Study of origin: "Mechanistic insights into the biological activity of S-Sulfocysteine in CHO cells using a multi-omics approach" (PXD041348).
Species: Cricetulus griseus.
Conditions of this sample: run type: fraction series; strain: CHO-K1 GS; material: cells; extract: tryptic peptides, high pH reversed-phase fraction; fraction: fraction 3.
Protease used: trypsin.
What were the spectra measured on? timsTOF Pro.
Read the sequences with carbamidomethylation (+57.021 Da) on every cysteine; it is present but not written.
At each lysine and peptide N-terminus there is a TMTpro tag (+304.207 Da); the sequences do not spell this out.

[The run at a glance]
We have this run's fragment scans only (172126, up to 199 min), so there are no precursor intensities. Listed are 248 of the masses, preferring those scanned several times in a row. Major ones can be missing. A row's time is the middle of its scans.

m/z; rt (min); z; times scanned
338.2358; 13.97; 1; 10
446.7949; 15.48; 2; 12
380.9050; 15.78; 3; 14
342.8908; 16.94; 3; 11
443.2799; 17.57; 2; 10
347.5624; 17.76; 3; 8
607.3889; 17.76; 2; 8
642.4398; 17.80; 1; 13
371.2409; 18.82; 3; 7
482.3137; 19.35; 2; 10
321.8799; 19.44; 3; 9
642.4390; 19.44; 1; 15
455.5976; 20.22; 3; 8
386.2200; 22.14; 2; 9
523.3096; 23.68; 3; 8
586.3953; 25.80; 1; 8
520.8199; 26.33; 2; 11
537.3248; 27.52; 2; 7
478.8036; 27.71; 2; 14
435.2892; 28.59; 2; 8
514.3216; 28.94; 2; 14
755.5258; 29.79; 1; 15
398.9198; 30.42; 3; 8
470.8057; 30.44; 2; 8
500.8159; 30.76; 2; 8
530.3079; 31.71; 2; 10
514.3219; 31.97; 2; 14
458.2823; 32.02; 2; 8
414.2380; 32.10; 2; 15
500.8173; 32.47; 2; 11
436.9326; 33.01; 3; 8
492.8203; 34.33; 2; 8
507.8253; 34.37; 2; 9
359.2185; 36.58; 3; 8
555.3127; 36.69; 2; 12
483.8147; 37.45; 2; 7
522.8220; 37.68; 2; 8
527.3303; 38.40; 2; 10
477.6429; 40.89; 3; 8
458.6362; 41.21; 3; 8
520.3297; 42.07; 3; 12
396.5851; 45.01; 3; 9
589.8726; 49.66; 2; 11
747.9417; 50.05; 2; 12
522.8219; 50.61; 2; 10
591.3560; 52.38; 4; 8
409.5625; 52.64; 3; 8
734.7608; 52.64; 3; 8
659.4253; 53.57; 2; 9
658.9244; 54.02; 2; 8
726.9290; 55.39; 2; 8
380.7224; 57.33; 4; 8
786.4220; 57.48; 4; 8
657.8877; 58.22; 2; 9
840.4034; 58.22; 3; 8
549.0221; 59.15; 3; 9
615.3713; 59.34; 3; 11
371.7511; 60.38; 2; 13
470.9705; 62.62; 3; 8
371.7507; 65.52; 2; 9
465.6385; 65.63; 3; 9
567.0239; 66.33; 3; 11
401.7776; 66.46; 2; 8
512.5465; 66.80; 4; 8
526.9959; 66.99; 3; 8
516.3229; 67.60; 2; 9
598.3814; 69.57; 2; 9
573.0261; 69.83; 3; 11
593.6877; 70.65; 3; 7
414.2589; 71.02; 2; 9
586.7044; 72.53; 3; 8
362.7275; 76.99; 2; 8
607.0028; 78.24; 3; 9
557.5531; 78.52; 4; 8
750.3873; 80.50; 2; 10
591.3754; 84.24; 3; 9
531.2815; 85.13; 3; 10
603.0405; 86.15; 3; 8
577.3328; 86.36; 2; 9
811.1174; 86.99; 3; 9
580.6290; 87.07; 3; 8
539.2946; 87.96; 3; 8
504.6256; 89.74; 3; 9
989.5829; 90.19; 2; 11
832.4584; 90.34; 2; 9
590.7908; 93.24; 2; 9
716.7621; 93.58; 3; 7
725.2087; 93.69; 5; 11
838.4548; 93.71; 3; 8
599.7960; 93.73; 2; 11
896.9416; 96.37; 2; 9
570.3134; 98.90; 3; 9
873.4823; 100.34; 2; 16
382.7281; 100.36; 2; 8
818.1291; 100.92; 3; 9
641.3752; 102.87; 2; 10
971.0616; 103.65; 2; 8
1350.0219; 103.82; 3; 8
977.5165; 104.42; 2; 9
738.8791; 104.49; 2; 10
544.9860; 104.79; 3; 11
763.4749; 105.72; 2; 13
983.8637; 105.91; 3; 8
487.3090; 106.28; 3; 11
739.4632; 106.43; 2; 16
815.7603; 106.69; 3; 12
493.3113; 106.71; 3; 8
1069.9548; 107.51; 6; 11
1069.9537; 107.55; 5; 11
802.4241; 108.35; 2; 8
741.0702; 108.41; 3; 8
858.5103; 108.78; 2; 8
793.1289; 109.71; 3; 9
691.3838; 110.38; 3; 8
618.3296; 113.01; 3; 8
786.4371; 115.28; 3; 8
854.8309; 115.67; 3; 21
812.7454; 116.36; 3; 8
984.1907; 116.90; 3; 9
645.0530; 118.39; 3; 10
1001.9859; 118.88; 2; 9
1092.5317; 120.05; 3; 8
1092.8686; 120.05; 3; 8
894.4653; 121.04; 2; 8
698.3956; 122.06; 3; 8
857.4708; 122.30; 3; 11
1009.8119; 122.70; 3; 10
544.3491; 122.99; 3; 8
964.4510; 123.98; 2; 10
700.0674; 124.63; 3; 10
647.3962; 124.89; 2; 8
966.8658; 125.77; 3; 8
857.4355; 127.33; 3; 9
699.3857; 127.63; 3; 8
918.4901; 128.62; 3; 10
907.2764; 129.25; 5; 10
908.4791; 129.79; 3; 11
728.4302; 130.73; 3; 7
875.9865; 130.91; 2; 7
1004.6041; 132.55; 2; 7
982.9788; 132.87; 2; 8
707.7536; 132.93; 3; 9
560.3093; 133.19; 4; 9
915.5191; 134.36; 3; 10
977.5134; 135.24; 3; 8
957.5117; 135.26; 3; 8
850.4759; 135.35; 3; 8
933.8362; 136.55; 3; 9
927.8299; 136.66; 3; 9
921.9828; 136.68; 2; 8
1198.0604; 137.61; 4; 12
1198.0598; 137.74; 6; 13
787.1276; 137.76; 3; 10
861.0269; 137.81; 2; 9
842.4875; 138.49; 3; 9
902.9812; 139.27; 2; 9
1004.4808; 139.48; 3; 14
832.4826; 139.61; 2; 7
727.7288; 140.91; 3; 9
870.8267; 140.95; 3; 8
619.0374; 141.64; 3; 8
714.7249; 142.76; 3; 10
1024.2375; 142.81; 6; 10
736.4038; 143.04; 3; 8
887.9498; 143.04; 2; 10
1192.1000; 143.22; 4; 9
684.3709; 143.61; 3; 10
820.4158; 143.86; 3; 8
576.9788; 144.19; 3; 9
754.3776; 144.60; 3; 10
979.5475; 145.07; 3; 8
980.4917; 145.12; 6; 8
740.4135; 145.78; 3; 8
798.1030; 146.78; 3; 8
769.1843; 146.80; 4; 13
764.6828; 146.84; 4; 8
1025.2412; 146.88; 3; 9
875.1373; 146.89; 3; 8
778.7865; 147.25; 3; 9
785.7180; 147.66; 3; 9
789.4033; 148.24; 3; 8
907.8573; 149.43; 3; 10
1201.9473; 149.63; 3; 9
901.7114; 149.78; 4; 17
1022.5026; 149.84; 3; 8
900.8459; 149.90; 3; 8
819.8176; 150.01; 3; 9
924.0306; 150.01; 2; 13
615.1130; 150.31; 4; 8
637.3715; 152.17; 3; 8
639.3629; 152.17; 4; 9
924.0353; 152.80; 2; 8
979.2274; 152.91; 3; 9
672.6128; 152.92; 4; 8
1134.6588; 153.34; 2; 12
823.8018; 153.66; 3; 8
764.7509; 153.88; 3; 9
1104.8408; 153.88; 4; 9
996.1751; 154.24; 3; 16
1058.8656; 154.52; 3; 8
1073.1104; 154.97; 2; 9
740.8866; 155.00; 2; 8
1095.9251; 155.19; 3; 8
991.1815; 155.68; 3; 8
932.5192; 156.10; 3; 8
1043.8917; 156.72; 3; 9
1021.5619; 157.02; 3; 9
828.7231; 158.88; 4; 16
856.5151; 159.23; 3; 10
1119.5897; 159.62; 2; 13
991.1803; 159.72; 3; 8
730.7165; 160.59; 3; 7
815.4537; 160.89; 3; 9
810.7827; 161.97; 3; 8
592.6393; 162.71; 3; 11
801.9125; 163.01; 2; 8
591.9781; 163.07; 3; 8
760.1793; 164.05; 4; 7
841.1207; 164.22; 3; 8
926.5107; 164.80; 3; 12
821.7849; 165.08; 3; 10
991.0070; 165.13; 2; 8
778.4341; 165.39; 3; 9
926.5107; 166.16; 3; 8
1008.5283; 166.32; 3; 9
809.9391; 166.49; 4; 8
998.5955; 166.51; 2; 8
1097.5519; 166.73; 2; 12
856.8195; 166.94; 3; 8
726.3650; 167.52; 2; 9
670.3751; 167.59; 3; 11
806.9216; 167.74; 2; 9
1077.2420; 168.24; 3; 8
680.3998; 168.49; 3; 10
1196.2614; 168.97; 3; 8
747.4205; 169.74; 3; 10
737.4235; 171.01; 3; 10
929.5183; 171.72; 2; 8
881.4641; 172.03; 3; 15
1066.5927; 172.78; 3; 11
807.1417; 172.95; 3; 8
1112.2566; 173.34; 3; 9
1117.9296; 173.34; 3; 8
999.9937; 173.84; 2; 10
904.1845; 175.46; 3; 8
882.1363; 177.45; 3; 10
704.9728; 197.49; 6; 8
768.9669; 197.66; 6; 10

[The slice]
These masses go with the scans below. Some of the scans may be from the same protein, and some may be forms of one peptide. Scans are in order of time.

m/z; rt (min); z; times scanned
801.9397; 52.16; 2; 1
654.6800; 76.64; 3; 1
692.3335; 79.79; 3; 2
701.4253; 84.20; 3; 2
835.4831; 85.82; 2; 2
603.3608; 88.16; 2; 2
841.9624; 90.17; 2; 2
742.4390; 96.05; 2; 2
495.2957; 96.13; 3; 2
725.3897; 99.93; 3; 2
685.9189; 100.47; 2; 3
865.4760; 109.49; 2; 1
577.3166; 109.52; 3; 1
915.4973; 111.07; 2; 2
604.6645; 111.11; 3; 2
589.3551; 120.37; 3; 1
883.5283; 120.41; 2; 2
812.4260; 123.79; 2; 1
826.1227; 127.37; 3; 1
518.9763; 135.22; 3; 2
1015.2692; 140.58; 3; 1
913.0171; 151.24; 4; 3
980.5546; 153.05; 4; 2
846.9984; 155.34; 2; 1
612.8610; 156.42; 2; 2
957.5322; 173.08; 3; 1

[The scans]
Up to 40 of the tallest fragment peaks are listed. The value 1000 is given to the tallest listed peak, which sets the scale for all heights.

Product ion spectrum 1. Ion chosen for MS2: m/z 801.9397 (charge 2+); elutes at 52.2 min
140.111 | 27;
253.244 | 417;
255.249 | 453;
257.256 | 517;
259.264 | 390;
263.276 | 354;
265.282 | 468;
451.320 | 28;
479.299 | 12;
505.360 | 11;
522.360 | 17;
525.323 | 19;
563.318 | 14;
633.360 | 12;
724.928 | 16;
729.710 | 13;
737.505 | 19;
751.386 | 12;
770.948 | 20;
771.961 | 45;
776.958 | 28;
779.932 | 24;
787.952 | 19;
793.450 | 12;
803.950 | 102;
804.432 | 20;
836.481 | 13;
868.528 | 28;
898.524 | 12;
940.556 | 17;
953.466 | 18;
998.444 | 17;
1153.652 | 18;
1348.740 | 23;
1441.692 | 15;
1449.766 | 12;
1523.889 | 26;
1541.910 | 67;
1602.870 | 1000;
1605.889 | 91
Matches:
1. GGGSSTMAQAK: likely, 65%
From: Uroporphyrinogen decarboxylase (Urod, G3GYQ9), if the peptide is right
Ion assignments: 1602.870 is precursor | 451.320 is y1 | 953.466 is b8 | 522.360 is y2 | 563.318 is b4 | 751.386 is b6

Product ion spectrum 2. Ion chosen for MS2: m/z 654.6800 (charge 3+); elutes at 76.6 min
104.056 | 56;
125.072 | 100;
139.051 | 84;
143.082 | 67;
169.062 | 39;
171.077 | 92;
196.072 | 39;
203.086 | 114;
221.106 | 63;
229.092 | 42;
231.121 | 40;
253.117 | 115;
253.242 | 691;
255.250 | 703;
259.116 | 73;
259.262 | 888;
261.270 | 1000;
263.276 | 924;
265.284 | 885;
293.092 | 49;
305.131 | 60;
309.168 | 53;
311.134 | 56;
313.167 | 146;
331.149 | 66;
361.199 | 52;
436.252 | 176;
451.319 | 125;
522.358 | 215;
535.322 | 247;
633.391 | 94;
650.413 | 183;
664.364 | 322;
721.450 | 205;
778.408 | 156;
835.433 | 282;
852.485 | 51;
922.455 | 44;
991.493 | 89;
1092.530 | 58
Matches:
1. MVEGGGSSTMAQAK: near certain, 99%
From: Uroporphyrinogen decarboxylase (Urod, G3GYQ9)
Ion assignments: 664.364 is b3 | 835.433 is b6 | 535.322 is b2 | 522.358 is y2 | 721.450 is y4 | 650.413 is y3 | 436.252 is b1 | 778.408 is b5 | 451.319 is y1 | 633.391 is y3-NH3 | 991.493 is b8-H2O | 1092.530 is b9-H2O | 852.485 is y5 | 922.455 is b7

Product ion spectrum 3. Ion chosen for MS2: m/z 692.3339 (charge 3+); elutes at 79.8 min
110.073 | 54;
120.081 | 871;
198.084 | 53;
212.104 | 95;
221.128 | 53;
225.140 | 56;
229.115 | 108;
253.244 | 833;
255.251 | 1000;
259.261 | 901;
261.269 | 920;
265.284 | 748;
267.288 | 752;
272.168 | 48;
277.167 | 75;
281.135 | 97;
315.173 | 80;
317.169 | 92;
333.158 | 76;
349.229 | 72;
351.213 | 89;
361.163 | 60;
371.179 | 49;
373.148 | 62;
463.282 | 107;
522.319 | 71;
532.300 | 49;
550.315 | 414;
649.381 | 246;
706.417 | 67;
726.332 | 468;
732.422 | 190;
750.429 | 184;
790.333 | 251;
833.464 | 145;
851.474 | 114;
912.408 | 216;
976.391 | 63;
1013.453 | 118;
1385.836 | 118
Matches:
1. ASSVTTFTGEPNM[Oxidation]CPR: near certain, 99%
From: Cysteine-rich protein 2 (Crip2, A0A9J7JS12)
Ion assignments: 120.081 is immonium F | 726.332 is y6-CH4SO | 550.315 is b3 | 790.333 is y6 | 649.381 is b4 | 732.422 is b5-H2O | 750.429 is b5 | 833.464 is b6-H2O | 851.474 is b6 | 463.282 is b2 | 522.319 is a3 | 976.391 is y8 | 532.300 is b3-H2O | 272.168 is y2

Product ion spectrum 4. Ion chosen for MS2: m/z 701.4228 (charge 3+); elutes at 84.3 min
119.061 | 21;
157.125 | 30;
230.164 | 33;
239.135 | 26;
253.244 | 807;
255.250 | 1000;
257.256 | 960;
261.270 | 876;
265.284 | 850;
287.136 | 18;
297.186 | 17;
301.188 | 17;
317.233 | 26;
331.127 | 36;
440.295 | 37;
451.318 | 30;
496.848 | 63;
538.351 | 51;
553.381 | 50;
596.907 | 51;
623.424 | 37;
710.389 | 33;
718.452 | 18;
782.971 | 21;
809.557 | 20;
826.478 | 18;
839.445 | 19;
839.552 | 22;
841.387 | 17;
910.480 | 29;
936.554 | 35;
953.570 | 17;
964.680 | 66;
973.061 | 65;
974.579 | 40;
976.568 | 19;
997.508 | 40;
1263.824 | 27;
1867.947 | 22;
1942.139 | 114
Matches:
1. KAAIISAEGDSK: very likely, 90%
From: Prohibitin (Phb, G3HJP6)
Ion assignments: 496.848 is b4++ | 596.907 is b6++ | 538.351 is y2 | 553.381 is b5++ | 997.508 is y7 | 440.295 is b3++ | 710.389 is y4 | 451.318 is y1 | 910.480 is y6 | 1263.824 is b7 | 782.971 is b10++ | 839.445 is y5 | 826.478 is b11++

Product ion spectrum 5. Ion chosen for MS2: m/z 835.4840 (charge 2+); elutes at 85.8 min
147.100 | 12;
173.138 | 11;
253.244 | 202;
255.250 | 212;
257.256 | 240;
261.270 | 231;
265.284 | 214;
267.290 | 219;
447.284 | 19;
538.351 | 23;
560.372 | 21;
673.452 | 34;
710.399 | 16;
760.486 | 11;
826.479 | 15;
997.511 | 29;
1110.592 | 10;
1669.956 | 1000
Compared with scan 4, this peptide measures about 432.29 Da lighter. Recurring here: scan 4's y2, y4 and y7.
Matches:
1. AAIISAEGDSK: very likely, 90%
From: Prohibitin (Phb, G3HJP6)
Ion assignments: 1669.956 is precursor | 673.452 is b4 | 997.511 is y7 | 538.351 is y2 | 560.372 is b3 | 447.284 is b2 | 710.399 is y4 | 826.479 is precursor-H2O++ | 760.486 is b5 | 1110.592 is y8

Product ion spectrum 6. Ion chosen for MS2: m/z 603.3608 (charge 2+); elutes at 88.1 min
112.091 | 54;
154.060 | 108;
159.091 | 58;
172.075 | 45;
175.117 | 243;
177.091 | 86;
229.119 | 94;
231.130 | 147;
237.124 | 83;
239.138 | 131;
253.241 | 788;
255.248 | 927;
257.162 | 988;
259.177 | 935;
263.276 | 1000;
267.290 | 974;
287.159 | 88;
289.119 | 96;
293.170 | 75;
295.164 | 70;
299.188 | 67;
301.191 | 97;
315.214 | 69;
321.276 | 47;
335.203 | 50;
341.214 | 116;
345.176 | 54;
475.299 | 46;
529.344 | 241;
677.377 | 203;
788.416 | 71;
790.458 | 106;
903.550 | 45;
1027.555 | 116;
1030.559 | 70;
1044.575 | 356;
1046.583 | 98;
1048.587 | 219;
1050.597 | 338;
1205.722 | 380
Matches:
1. LGSDLIQR: very likely, 90%
From: IKBKB interacting protein (Ikbip, A0A8C2QIP6)
Ion assignments: 175.117 is y1 | 529.344 is y4 | 677.377 is b4 | 790.458 is b5 | 788.416 is y7 | 903.550 is b6

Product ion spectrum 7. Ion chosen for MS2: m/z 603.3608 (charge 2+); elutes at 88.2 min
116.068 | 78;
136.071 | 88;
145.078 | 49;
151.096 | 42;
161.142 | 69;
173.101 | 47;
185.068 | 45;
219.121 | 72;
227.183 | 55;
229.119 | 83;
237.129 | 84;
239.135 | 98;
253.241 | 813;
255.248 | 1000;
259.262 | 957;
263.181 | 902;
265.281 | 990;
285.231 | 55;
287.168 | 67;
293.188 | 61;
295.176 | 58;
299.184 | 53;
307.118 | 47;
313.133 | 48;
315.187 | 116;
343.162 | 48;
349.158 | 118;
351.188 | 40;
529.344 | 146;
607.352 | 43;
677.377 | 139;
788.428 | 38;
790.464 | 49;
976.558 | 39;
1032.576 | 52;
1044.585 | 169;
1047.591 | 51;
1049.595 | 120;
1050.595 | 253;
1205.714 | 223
Same precursor as scan 6 and at about the same time. Shared peaks include scan 6's b4, b5, y4 and y7.
Matches:
1. LGSDLIQR: very likely, 90%
From: IKBKB interacting protein (Ikbip, A0A8C2QIP6)
Ion assignments: 1205.714 is precursor | 529.344 is y4 | 677.377 is b4 | 790.464 is b5 | 788.428 is y7

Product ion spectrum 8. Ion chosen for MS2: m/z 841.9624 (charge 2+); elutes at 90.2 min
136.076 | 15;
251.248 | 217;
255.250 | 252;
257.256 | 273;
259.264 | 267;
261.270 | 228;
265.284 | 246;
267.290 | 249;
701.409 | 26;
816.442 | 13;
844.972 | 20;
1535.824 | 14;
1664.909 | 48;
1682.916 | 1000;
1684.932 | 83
Matches:
1. YSVNVDYSK: likely, 80%
From: Cytochrome c oxidase subunit NDUFA4 (Ndufa4, A0A3L7IK36), if the peptide is right
Ion assignments: 1682.916 is precursor | 701.409 is y3 | 136.076 is immonium Y | 816.442 is y4

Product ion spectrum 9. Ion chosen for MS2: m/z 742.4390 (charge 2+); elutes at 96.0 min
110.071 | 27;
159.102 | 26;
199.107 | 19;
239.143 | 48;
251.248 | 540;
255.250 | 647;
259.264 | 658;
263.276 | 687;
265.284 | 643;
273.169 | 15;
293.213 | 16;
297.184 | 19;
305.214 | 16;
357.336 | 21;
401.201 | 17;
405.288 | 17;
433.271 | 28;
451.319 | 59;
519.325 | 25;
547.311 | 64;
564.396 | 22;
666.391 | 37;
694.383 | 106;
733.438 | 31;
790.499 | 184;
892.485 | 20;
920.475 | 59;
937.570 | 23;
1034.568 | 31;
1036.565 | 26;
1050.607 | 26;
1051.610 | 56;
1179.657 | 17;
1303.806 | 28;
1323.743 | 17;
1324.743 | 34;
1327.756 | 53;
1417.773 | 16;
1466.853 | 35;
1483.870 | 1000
Matches:
1. QNFPELK: very likely, 90%
From: Uroporphyrinogen decarboxylase (Urod, G3GYQ9)
Ion assignments: 1483.870 is precursor | 790.499 is y4 | 694.383 is b3 | 547.311 is b2 | 920.475 is b5 | 451.319 is y1 | 1051.610 is y6 | 666.391 is a3 | 733.438 is precursor-H2O++ | 1034.568 is y6-NH3 | 433.271 is b1 | 519.325 is a2 | 937.570 is y5 | 564.396 is y2 | 892.485 is a5 | 305.214 is whole tag

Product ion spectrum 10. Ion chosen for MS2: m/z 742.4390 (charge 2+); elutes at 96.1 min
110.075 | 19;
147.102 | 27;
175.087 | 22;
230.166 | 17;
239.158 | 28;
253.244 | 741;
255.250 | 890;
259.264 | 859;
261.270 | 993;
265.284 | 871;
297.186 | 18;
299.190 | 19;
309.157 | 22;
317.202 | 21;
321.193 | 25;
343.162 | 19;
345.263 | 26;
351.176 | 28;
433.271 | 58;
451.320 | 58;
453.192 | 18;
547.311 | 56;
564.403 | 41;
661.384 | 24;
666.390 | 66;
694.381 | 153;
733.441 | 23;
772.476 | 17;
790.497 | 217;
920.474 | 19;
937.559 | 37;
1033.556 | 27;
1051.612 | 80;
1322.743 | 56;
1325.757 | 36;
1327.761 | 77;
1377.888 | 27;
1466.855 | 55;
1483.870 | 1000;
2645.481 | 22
The same precursor as scan 9 and at about the same time. The peaks in common include that scan's b2, b3, b5, y1, y2, y4, y5 and y6.
Matches:
1. QNFPELK: very likely, 90%
From: Uroporphyrinogen decarboxylase (Urod, G3GYQ9)
Ion assignments: 1483.870 is precursor | 790.497 is y4 | 694.381 is b3 | 1051.612 is y6 | 666.390 is a3 | 433.271 is b1 | 451.320 is y1 | 547.311 is b2 | 564.403 is y2 | 937.559 is y5 | 1033.556 is b6 | 733.441 is precursor-H2O++ | 920.474 is b5 | 772.476 is y4-H2O

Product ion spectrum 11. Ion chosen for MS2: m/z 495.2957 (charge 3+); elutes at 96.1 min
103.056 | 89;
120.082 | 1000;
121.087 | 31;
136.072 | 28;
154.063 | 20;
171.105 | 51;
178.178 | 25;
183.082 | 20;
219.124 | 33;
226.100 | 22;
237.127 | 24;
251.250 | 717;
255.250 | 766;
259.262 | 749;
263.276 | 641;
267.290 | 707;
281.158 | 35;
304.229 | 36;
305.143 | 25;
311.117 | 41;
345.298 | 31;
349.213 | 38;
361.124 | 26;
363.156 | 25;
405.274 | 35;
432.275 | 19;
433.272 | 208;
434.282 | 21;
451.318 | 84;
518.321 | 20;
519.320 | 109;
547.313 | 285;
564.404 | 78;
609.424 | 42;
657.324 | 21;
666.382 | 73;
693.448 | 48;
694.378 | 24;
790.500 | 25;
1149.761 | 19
The same neutral mass as scan 9, in a different charge state and at about the same time. Recurring here: scan 9's b1, b2, b3, y1, y2 and y4.
Matches:
1. QNFPELK: near certain, 99%
From: Uroporphyrinogen decarboxylase (Urod, G3GYQ9)
Ion assignments: 120.082 is immonium F | 547.313 is b2 | 433.272 is b1 | 519.320 is a2 | 451.318 is y1 | 564.404 is y2 | 666.382 is a3 | 693.448 is y3 | 405.274 is a1 | 121.087 is immonium F isotope | 790.500 is y4 | 694.378 is b3

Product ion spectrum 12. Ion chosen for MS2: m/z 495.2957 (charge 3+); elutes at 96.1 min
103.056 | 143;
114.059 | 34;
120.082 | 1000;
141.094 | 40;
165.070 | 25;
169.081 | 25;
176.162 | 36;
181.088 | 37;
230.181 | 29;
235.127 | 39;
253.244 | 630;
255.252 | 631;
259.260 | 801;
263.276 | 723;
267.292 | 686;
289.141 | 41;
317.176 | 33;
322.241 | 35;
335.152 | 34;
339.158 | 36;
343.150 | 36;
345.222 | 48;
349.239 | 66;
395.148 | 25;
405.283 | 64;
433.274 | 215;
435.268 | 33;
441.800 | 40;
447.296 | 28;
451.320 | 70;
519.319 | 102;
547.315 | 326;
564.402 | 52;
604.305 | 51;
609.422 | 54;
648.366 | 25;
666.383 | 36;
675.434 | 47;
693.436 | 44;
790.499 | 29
Same precursor as scan 11 and at about the same time. Recurring here: scan 11's b1, b2, y1, y2 and y4.
Matches:
1. QNFPELK: near certain, 99%
From: Uroporphyrinogen decarboxylase (Urod, G3GYQ9)
Ion assignments: 120.082 is immonium F | 547.315 is b2 | 433.274 is b1 | 519.319 is a2 | 451.320 is y1 | 405.283 is a1 | 564.402 is y2 | 675.434 is y3-H2O | 666.383 is a3 | 790.499 is y4

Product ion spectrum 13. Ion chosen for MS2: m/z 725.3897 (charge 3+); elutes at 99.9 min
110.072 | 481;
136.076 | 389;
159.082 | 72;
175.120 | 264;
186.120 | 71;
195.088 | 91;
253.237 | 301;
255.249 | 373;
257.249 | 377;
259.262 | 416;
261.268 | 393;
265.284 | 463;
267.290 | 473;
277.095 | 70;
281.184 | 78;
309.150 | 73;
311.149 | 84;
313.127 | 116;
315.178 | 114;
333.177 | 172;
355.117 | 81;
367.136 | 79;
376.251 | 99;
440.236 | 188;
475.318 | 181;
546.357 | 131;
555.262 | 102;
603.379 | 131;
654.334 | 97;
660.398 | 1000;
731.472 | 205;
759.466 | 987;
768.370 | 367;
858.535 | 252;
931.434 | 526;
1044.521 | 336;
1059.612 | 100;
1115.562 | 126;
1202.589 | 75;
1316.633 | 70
Matches:
1. AVAGGVVNSALYNVDAGHR: near certain, 99%
From: Prohibitin (Phb, G3HJP6)
Ion assignments: 660.398 is b5 | 759.466 is b6 | 931.434 is y8 | 110.072 is immonium H | 136.076 is immonium Y | 768.370 is y7 | 1044.521 is y9 | 175.120 is y1 | 858.535 is b7 | 731.472 is a6 | 440.236 is y4 | 475.318 is b2 | 546.357 is b3 | 603.379 is b4 | 1115.562 is y10 | 555.262 is y5 | 1059.612 is b9 | 376.251 is b1 | 654.334 is y6 | 195.088 is GH internal | 1202.589 is y11 | 1316.633 is y12

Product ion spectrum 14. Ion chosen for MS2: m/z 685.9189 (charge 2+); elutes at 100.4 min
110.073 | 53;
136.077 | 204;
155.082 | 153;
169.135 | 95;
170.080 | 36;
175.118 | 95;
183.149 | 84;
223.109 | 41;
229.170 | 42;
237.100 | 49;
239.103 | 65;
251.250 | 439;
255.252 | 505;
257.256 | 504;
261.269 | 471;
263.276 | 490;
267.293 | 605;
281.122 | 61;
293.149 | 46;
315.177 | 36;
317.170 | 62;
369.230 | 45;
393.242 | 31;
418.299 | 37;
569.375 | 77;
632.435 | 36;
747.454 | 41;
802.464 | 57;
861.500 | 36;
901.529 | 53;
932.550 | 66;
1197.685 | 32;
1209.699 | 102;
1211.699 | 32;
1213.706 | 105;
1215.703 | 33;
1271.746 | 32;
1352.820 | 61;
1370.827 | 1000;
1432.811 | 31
Matches:
1. TGPIEVPVVR: toss-up, 45%
From: Cysteine-rich protein 2 (Crip2, A0A9J7JS12), if the peptide is right
Ion assignments: 1370.827 is precursor | 175.118 is y1 | 569.375 is y5 | 802.464 is b5 | 901.529 is b6

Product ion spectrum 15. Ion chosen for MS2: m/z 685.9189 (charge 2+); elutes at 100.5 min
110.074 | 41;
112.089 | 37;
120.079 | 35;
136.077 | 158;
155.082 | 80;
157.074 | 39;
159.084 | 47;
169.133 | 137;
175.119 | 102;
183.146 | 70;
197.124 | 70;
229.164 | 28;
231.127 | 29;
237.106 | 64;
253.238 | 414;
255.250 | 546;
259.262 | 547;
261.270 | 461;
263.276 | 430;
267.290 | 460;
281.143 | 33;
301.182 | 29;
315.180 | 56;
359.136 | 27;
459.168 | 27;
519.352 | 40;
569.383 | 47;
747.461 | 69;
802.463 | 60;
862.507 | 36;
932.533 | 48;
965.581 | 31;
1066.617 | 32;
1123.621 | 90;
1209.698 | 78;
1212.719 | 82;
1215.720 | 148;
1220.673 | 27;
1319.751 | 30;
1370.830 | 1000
Matches:
1. TGPIEVPVVR: toss-up, 40%
From: Cysteine-rich protein 2 (Crip2, A0A9J7JS12), if the peptide is right
Ion assignments: 1370.830 is precursor | 175.119 is y1 | 802.463 is b5 | 569.383 is y5 | 965.581 is y9

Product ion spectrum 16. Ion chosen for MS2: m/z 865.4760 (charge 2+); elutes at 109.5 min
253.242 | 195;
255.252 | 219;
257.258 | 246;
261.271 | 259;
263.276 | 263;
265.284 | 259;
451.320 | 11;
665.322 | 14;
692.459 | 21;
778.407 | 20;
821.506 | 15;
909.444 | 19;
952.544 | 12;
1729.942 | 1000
Matches:
1. CEALMEQLK: very likely, 90%
From: IKBKB interacting protein (Ikbip, A0A8C2QIP6)
Ion assignments: 1729.942 is precursor | 692.459 is y3 | 778.407 is b4 | 909.444 is b5 | 821.506 is y4 | 665.322 is b3 | 952.544 is y5 | 451.320 is y1

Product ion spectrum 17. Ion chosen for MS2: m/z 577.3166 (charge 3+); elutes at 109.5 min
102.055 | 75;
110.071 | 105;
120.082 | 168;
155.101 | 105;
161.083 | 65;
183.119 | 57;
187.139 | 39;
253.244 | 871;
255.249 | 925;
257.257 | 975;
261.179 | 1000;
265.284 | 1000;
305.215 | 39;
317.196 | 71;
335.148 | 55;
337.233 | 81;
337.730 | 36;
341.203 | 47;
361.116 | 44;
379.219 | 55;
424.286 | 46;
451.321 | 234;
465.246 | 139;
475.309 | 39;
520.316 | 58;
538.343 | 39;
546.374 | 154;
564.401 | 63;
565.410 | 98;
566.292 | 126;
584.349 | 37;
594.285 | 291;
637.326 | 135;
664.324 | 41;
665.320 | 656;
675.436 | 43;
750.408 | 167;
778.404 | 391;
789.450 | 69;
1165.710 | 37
The same neutral mass as scan 16, at another charge and at about the same time. Recurring here: scan 16's b3, b4 and y1.
Matches:
1. CEALMEQLK: near certain, 99%
From: IKBKB interacting protein (Ikbip, A0A8C2QIP6)
Ion assignments: 665.320 is b3 | 778.404 is b4 | 594.285 is b2 | 451.321 is y1 | 750.408 is a4 | 465.246 is b1 | 637.326 is a3 | 566.292 is a2 | 102.055 is immonium E | 564.401 is y2 | 675.436 is y3-NH3 | 305.215 is whole tag

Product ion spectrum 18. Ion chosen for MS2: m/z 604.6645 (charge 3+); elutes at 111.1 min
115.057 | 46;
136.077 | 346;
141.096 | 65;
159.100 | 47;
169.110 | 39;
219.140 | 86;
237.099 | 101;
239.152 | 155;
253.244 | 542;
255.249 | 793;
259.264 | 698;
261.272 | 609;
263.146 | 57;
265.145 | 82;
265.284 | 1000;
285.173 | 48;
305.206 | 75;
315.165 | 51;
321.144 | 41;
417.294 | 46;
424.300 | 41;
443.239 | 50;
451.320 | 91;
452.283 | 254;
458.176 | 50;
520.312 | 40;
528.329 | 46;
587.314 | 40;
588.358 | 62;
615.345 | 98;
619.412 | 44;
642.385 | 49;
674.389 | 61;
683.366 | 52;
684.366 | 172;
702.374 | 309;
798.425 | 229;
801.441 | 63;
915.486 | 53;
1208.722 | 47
Matches:
1. FYSVNVDYS[Dehydrated]K: toss-up, 50%
2. FYSVNVD[Dehydrated]YSK: toss-up, 40%
The peaks do not settle the modification site.
From: Cytochrome c oxidase subunit NDUFA4 (Ndufa4, A0A3L7IK36)
Ion assignments, taking the likeliest candidate: 136.077 is immonium Y | 702.374 is b3 | 452.283 is b1 | 798.425 is y4 | 684.366 is b3-H2O | 615.345 is b2 | 451.320 is y1 | 801.441 is b4 | 674.389 is a3 | 915.486 is b5

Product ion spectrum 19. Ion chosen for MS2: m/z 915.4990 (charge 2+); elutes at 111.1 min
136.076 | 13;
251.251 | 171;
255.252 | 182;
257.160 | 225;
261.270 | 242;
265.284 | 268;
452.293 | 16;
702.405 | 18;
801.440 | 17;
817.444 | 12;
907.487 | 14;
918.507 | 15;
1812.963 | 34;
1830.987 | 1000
Matches:
1. FYSVNVDYSK: toss-up, 60%
From: Cytochrome c oxidase subunit NDUFA4 (Ndufa4, A0A3L7IK36), if the peptide is right
Ion assignments: 801.440 is b4 | 136.076 is immonium Y

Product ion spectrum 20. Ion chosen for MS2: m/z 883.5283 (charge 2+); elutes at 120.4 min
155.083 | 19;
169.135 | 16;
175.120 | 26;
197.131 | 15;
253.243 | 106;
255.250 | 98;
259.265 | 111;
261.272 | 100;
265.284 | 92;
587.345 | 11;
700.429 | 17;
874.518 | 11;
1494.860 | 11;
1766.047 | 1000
Matches:
1. GPQITGPIEVPVVR: toss-up, 60%
From: Cysteine-rich protein 2 (Crip2, A0A9J7JS12), if the peptide is right
Ion assignments: 1766.047 is precursor | 175.120 is y1 | 700.429 is b4 | 587.345 is b3 | 874.518 is precursor-H2O++

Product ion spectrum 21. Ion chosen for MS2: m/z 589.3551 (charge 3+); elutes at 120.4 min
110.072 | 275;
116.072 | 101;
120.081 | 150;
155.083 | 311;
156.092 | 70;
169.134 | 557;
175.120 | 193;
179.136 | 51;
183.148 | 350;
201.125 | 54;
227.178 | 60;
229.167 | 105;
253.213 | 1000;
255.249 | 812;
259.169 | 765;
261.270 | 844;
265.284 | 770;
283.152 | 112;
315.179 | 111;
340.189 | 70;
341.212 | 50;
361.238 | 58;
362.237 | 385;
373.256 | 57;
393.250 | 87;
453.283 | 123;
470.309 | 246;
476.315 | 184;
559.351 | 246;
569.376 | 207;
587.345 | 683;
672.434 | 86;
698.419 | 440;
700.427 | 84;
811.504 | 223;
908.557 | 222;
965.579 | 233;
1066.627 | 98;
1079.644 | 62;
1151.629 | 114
Matches:
1. GPQITGPIEVPVVR: near certain, 99%
From: Cysteine-rich protein 2 (Crip2, A0A9J7JS12)
Ion assignments: 587.345 is b3 | 698.419 is y6 | 362.237 is b1 | 470.309 is y4 | 559.351 is a3 | 965.579 is y9 | 811.504 is y7 | 908.557 is y8 | 569.376 is y5 | 175.120 is y1 | 453.283 is y4-NH3 | 1066.627 is y10 | 672.434 is a4 | 700.427 is b4 | 340.189 is PIE internal | 373.256 is y3

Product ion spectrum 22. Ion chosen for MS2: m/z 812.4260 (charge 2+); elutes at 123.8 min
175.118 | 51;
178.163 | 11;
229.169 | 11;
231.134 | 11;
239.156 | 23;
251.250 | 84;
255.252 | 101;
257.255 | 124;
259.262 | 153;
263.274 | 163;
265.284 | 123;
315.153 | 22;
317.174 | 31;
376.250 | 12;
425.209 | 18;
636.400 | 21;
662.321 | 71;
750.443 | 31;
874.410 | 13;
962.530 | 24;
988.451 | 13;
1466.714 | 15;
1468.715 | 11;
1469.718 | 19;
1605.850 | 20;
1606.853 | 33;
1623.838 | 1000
Matches:
1. ALFNPDVSWDR: very likely, 90%
From: Cytochrome c oxidase subunit NDUFA4 (Ndufa4, A0A3L7IK36)
Ion assignments: 1623.838 is precursor | 662.321 is y5 | 175.118 is y1 | 750.443 is b4 | 962.530 is b6 | 636.400 is b3 | 988.451 is y8 | 874.410 is y7 | 376.250 is b1

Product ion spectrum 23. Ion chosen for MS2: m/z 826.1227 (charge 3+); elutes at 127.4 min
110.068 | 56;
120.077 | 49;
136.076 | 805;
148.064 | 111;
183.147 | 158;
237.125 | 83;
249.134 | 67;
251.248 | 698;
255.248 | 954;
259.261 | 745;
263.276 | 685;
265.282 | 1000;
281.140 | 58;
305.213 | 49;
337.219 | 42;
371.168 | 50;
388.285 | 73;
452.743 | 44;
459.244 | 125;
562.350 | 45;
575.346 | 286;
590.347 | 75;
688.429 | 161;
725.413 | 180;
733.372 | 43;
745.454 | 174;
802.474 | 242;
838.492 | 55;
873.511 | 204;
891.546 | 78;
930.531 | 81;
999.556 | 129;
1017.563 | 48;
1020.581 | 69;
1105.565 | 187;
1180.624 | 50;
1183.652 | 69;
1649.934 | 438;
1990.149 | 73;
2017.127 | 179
Matches:
1. GVNIGGAGSYIYEKPLTE: near certain, 99%
From: Cysteine-rich protein 2 (Crip2, A0A9J7JS12)
Ion assignments: 136.076 is immonium Y | 575.346 is b3 | 802.474 is b6 | 873.511 is b7 | 725.413 is YEK internal | 745.454 is b5 | 688.429 is b4 | 999.556 is b9-H2O | 459.244 is y4 | 930.531 is b8 | 891.546 is y5 | 1020.581 is y6 | 1183.652 is y7 | 838.492 is IYEK internal | 1180.624 is b10 | 305.213 is whole tag | 1017.563 is b9

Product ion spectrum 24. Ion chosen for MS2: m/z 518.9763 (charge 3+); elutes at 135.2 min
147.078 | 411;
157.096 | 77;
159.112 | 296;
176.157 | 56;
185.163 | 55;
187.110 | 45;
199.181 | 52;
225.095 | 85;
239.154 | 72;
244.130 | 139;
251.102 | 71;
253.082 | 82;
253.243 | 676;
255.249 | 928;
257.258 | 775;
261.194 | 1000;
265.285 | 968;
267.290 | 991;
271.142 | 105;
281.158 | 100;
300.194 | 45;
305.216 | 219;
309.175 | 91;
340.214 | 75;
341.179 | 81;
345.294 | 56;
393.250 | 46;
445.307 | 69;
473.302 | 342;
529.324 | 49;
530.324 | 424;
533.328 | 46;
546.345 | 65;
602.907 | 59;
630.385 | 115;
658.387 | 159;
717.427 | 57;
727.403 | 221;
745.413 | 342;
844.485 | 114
Matches:
1. PAGQSVLLQLPQ: near certain, 99%
From: Prohibitin (Phb, G3HJP6)
Ion assignments: 530.324 is b3 | 147.078 is y1 | 473.302 is b2 | 745.413 is b5 | 727.403 is b5-H2O | 305.216 is whole tag | 658.387 is b4 | 244.130 is y2 | 630.385 is a4 | 844.485 is b6 | 445.307 is a2 | 300.194 is SVL internal

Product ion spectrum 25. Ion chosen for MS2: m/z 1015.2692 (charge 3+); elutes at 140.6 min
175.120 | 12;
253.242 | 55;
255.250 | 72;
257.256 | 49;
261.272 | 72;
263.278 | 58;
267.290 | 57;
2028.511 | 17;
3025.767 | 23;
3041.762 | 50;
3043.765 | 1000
Matches:
1. IYEKPLTEGPQITGPIEVPVVR: toss-up, 60%
From: Cysteine-rich protein 2 (Crip2, A0A9J7JS12), if the peptide is right
Ion assignments: 3043.765 is precursor | 175.120 is y1

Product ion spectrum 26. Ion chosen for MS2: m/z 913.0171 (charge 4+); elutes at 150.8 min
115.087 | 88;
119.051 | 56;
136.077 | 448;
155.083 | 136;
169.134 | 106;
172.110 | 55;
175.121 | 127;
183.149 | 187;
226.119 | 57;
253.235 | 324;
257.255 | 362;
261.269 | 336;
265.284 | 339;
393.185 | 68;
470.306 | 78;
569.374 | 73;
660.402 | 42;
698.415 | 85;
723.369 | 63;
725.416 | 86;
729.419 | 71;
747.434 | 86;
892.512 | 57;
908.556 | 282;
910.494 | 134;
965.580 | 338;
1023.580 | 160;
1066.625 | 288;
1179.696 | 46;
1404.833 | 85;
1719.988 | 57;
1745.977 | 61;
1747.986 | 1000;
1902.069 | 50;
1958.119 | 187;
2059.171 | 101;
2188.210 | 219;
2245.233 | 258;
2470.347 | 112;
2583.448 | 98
Against scan 21, this peptide measures about 1883.00 Da heavier. Recurring here: scan 21's y1, y4, y5, y6, y8, y9 and y10. Moved by the same mass: that scan's b1 to 2245.233 (b16 here), b3 to 2470.347 (b18 here), b4 to 2583.448 (b19 here).
Matches:
1. IGGAGSYIYEKPLTEGPQITGPIEVPVVR: near certain, 99%
From: Cysteine-rich protein 2 (Crip2, A0A9J7JS12)
Ion assignments: 1747.986 is b11 | 136.077 is immonium Y | 965.580 is y9 | 1066.625 is y10 | 908.556 is y8 | 2245.233 is b16 | 2188.210 is b15 | 1958.119 is b13 | 1023.580 is b8 | 155.083 is GP internal | 910.494 is b7 | 175.121 is y1 | 2470.347 is b18 | 2059.171 is b14 | 2583.448 is b19 | 747.434 is b6 | 725.416 is YEK internal | 698.415 is y6 | 1404.833 is y13 | 470.306 is y4 | 569.374 is y5 | 729.419 is b6-H2O | 226.119 is PQ internal | 1719.988 is a11 | 1902.069 is y18 | 1179.696 is y11 | 660.402 is b5

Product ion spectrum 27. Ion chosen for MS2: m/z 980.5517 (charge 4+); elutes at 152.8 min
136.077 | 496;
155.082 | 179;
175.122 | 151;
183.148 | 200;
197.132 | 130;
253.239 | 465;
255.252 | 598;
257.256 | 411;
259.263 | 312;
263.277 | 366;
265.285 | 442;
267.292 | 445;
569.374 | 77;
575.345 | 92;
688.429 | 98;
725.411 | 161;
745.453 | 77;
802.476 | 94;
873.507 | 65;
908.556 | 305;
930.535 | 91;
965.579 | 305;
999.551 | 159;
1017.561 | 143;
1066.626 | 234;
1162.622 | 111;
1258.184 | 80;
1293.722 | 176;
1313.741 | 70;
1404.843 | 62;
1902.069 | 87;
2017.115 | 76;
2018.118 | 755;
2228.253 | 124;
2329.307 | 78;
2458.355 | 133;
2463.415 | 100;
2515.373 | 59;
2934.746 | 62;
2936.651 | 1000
Compared with scan 26, this peptide measures about 270.14 Da heavier. Shared peaks include that scan's y1, y5, y8, y9, y10 and y18. Moved by the same mass: scan 26's b5 to 930.535 (b8 here), b6 to 1017.561 (b9 here), b8 to 1293.722 (b11 here), b11 to 2018.118 (b14 here), b13 to 2228.253 (b16 here).
Matches:
1. GVNIGGAGSYIYEKPLTEGPQITGPIEVPVVR: near certain, 99%
From: Cysteine-rich protein 2 (Crip2, A0A9J7JS12)
Ion assignments: 2018.118 is b14 | 136.077 is immonium Y | 908.556 is y8 | 965.579 is y9 | 1066.626 is y10 | 155.082 is GP internal | 1293.722 is b11 | 725.411 is YEK internal | 999.551 is b9-H2O | 175.122 is y1 | 1017.561 is b9 | 2458.355 is b18 | 2228.253 is b16 | 1162.622 is b10-H2O | 2463.415 is y20 | 688.429 is b4 | 802.476 is b6 | 575.345 is b3 | 930.535 is b8 | 1902.069 is y18 | 1258.184 is b19++ | 2329.307 is b17 | 569.374 is y5 | 745.453 is b5 | 1313.741 is y21++ | 873.507 is b7 | 2515.373 is b19

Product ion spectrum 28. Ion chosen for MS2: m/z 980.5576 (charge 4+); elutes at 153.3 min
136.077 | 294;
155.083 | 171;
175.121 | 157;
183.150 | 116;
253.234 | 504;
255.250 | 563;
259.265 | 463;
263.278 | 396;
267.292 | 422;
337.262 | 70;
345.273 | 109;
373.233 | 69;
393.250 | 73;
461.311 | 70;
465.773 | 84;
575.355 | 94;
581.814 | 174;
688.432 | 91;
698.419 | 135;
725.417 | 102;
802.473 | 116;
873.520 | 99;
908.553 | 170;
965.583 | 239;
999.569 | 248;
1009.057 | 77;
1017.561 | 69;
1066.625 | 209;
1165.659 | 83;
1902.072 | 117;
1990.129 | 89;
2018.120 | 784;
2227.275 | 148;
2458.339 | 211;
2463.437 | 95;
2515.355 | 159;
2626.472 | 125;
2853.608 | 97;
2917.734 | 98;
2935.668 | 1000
The same precursor as scan 27 and at about the same time. The peaks in common include scan 27's b18, b19, y1, y8, y9, y10, y18 and y20.
Matches:
1. GVNIGGAGSYIYEKPLTEGPQITGPIEVPVVR: very likely, 90%
From: Cysteine-rich protein 2 (Crip2, A0A9J7JS12)
Ion assignments: 2018.120 is b14 | 136.077 is immonium Y | 999.569 is b9-H2O | 965.583 is y9 | 2458.339 is b18 | 1066.625 is y10 | 155.083 is GP internal | 908.553 is y8 | 2515.355 is b19 | 175.121 is y1 | 698.419 is y6 | 2626.472 is y21 | 1902.072 is y18 | 802.473 is b6 | 725.417 is YEK internal | 873.520 is b7 | 2853.608 is b22 | 2463.437 is y20 | 575.355 is b3 | 688.432 is b4 | 1990.129 is a14 | 461.311 is b2 | 1017.561 is b9

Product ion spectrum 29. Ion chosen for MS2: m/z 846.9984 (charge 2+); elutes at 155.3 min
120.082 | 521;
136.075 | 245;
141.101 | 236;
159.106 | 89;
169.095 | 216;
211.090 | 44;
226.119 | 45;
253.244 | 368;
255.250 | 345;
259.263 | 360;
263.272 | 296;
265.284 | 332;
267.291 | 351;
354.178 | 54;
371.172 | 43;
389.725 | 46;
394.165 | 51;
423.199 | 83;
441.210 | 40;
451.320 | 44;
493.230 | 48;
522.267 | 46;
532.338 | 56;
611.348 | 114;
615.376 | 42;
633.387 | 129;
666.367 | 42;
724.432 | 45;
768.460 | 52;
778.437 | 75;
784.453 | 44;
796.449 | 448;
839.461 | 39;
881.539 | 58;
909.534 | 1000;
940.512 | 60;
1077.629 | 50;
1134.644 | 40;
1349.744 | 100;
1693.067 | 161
Matches:
1. NITYLPAGQSVLL: near certain, 99%
From: Prohibitin (Phb, G3HJP6)
Ion assignments: 909.534 is b5 | 796.449 is b4 | 136.075 is immonium Y | 633.387 is b3 | 1349.744 is b10 | 778.437 is b4-H2O | 881.539 is a5 | 532.338 is b2 | 354.178 is PAGQ internal | 768.460 is a4 | 1077.629 is b7 | 226.119 is PAG internal | 784.453 is y8 | 615.376 is b3-H2O | 1134.644 is b8 | 441.210 is PAGQS internal

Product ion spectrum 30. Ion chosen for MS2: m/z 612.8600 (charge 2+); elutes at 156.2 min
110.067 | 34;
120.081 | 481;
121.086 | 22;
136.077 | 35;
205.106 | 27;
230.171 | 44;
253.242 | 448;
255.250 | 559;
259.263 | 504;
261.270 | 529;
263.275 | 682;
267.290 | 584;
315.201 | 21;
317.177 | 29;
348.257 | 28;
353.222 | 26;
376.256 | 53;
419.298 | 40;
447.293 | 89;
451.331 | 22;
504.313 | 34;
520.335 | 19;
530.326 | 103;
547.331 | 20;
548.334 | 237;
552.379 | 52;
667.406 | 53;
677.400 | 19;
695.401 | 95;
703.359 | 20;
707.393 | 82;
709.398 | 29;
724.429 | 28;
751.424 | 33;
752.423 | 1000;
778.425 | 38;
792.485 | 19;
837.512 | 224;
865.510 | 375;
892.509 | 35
Matches:
1. AATFGLILD: near certain, 98%
From: Prohibitin (Phb, G3HJP6)
Ion assignments: 752.423 is b5 | 120.081 is immonium F | 865.510 is b6 | 548.334 is b3 | 837.512 is a6 | 530.326 is y5 | 695.401 is b4 | 447.293 is b2 | 376.256 is b1 | 667.406 is a4 | 419.298 is a2 | 778.425 is y7 | 724.429 is a5 | 348.257 is a1 | 121.086 is immonium F isotope | 677.400 is y6 | 520.335 is a3

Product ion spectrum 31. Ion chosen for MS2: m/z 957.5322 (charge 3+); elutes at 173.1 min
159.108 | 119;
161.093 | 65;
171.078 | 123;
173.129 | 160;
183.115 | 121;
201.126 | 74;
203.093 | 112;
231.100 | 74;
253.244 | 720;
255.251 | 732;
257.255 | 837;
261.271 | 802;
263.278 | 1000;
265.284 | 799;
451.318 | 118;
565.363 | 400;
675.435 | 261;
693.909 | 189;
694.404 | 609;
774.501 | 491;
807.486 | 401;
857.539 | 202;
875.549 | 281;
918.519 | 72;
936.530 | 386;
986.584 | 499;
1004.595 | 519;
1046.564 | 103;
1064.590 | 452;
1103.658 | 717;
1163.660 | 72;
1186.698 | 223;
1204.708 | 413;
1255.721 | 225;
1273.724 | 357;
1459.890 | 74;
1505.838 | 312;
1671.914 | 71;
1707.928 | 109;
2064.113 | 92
Matches:
1. ISGLVTEVTSLTDSVQELENK: near certain, 99%
From: IKBKB interacting protein (Ikbip, A0A8C2QIP6)
Ion assignments: 1103.658 is b8 | 694.404 is y3 | 1004.595 is b7 | 986.584 is b7-H2O | 774.501 is b5 | 1064.590 is y6 | 1204.708 is b9 | 807.486 is y4 | 565.363 is y2 | 936.530 is y5 | 1273.724 is b10-H2O | 875.549 is b6 | 675.435 is b4 | 1186.698 is b9-H2O | 857.539 is b6-H2O | 451.318 is y1 | 1707.928 is b14 | 1046.564 is y6-H2O | 2064.113 is b17 | 918.519 is y5-H2O | 1163.660 is y7

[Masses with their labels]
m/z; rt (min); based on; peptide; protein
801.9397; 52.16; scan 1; GGGSSTMAQAK (uncertain); Urod, if the peptide is right
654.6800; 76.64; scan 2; MVEGGGSSTMAQAK; Urod
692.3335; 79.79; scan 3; ASSVTTFTGEPNM[Oxidation]CPR; Crip2
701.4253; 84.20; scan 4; KAAIISAEGDSK; Phb
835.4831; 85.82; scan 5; AAIISAEGDSK; Phb
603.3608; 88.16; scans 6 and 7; LGSDLIQR; Ikbip
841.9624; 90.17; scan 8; YSVNVDYSK (uncertain); Ndufa4, if the peptide is right
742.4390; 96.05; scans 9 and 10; QNFPELK; Urod
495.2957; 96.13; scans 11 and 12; QNFPELK; Urod
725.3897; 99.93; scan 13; AVAGGVVNSALYNVDAGHR; Phb
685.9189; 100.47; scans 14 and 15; TGPIEVPVVR (only a guess); Crip2, if the peptide is right
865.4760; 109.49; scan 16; CEALMEQLK; Ikbip
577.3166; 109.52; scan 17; CEALMEQLK; Ikbip
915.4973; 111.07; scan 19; FYSVNVDYSK (uncertain); Ndufa4, if the peptide is right
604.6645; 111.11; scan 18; FYSVNVDYS[Dehydrated]K (site uncertain); Ndufa4
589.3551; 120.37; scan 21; GPQITGPIEVPVVR; Crip2
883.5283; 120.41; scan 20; GPQITGPIEVPVVR (uncertain); Crip2, if the peptide is right
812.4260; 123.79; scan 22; ALFNPDVSWDR; Ndufa4
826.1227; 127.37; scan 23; GVNIGGAGSYIYEKPLTE; Crip2
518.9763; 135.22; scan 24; PAGQSVLLQLPQ; Phb
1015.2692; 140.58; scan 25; IYEKPLTEGPQITGPIEVPVVR (uncertain); Crip2, if the peptide is right
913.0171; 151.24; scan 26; IGGAGSYIYEKPLTEGPQITGPIEVPVVR; Crip2
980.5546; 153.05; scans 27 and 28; GVNIGGAGSYIYEKPLTEGPQITGPIEVPVVR; Crip2
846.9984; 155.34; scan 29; NITYLPAGQSVLL; Phb
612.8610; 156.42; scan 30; AATFGLILD; Phb
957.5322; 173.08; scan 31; ISGLVTEVTSLTDSVQELENK; Ikbip

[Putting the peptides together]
- Scans 2, 9, 10, 11 and 12: 2 peptides of Uroporphyrinogen decarboxylase (Urod, G3GYQ9). These scans cover residues 9-15 and 165-178 of its 367 residues. Scan 1 may belong here too.
- Scans 3, 21, 23, 26, 27 and 28: 5 peptides of Cysteine-rich protein 2 (Crip2, A0A9J7JS12). These scans cover residues 96-127 and 143-158 of its 238 residues. Scans 14, 15, 20 and 25 may belong here too.
- Scans 4, 5, 13, 24, 29 and 30: 6 peptides of Prohibitin (Phb, G3HJP6). These scans cover residues 17-35, 158-166, 208-219 and 256-272 of its 272 residues.
- Scans 6, 7, 16, 17 and 31: 3 peptides of IKBKB interacting protein (Ikbip, A0A8C2QIP6). These scans cover residues 100-108, 179-199 and 305-312 of its 345 residues.
- Scans 18 and 22: 2 peptides of Cytochrome c oxidase subunit NDUFA4 (Ndufa4, A0A3L7IK36). These scans cover residues 37-47 and 65-74 of its 82 residues. Scans 8 and 19 may belong here too.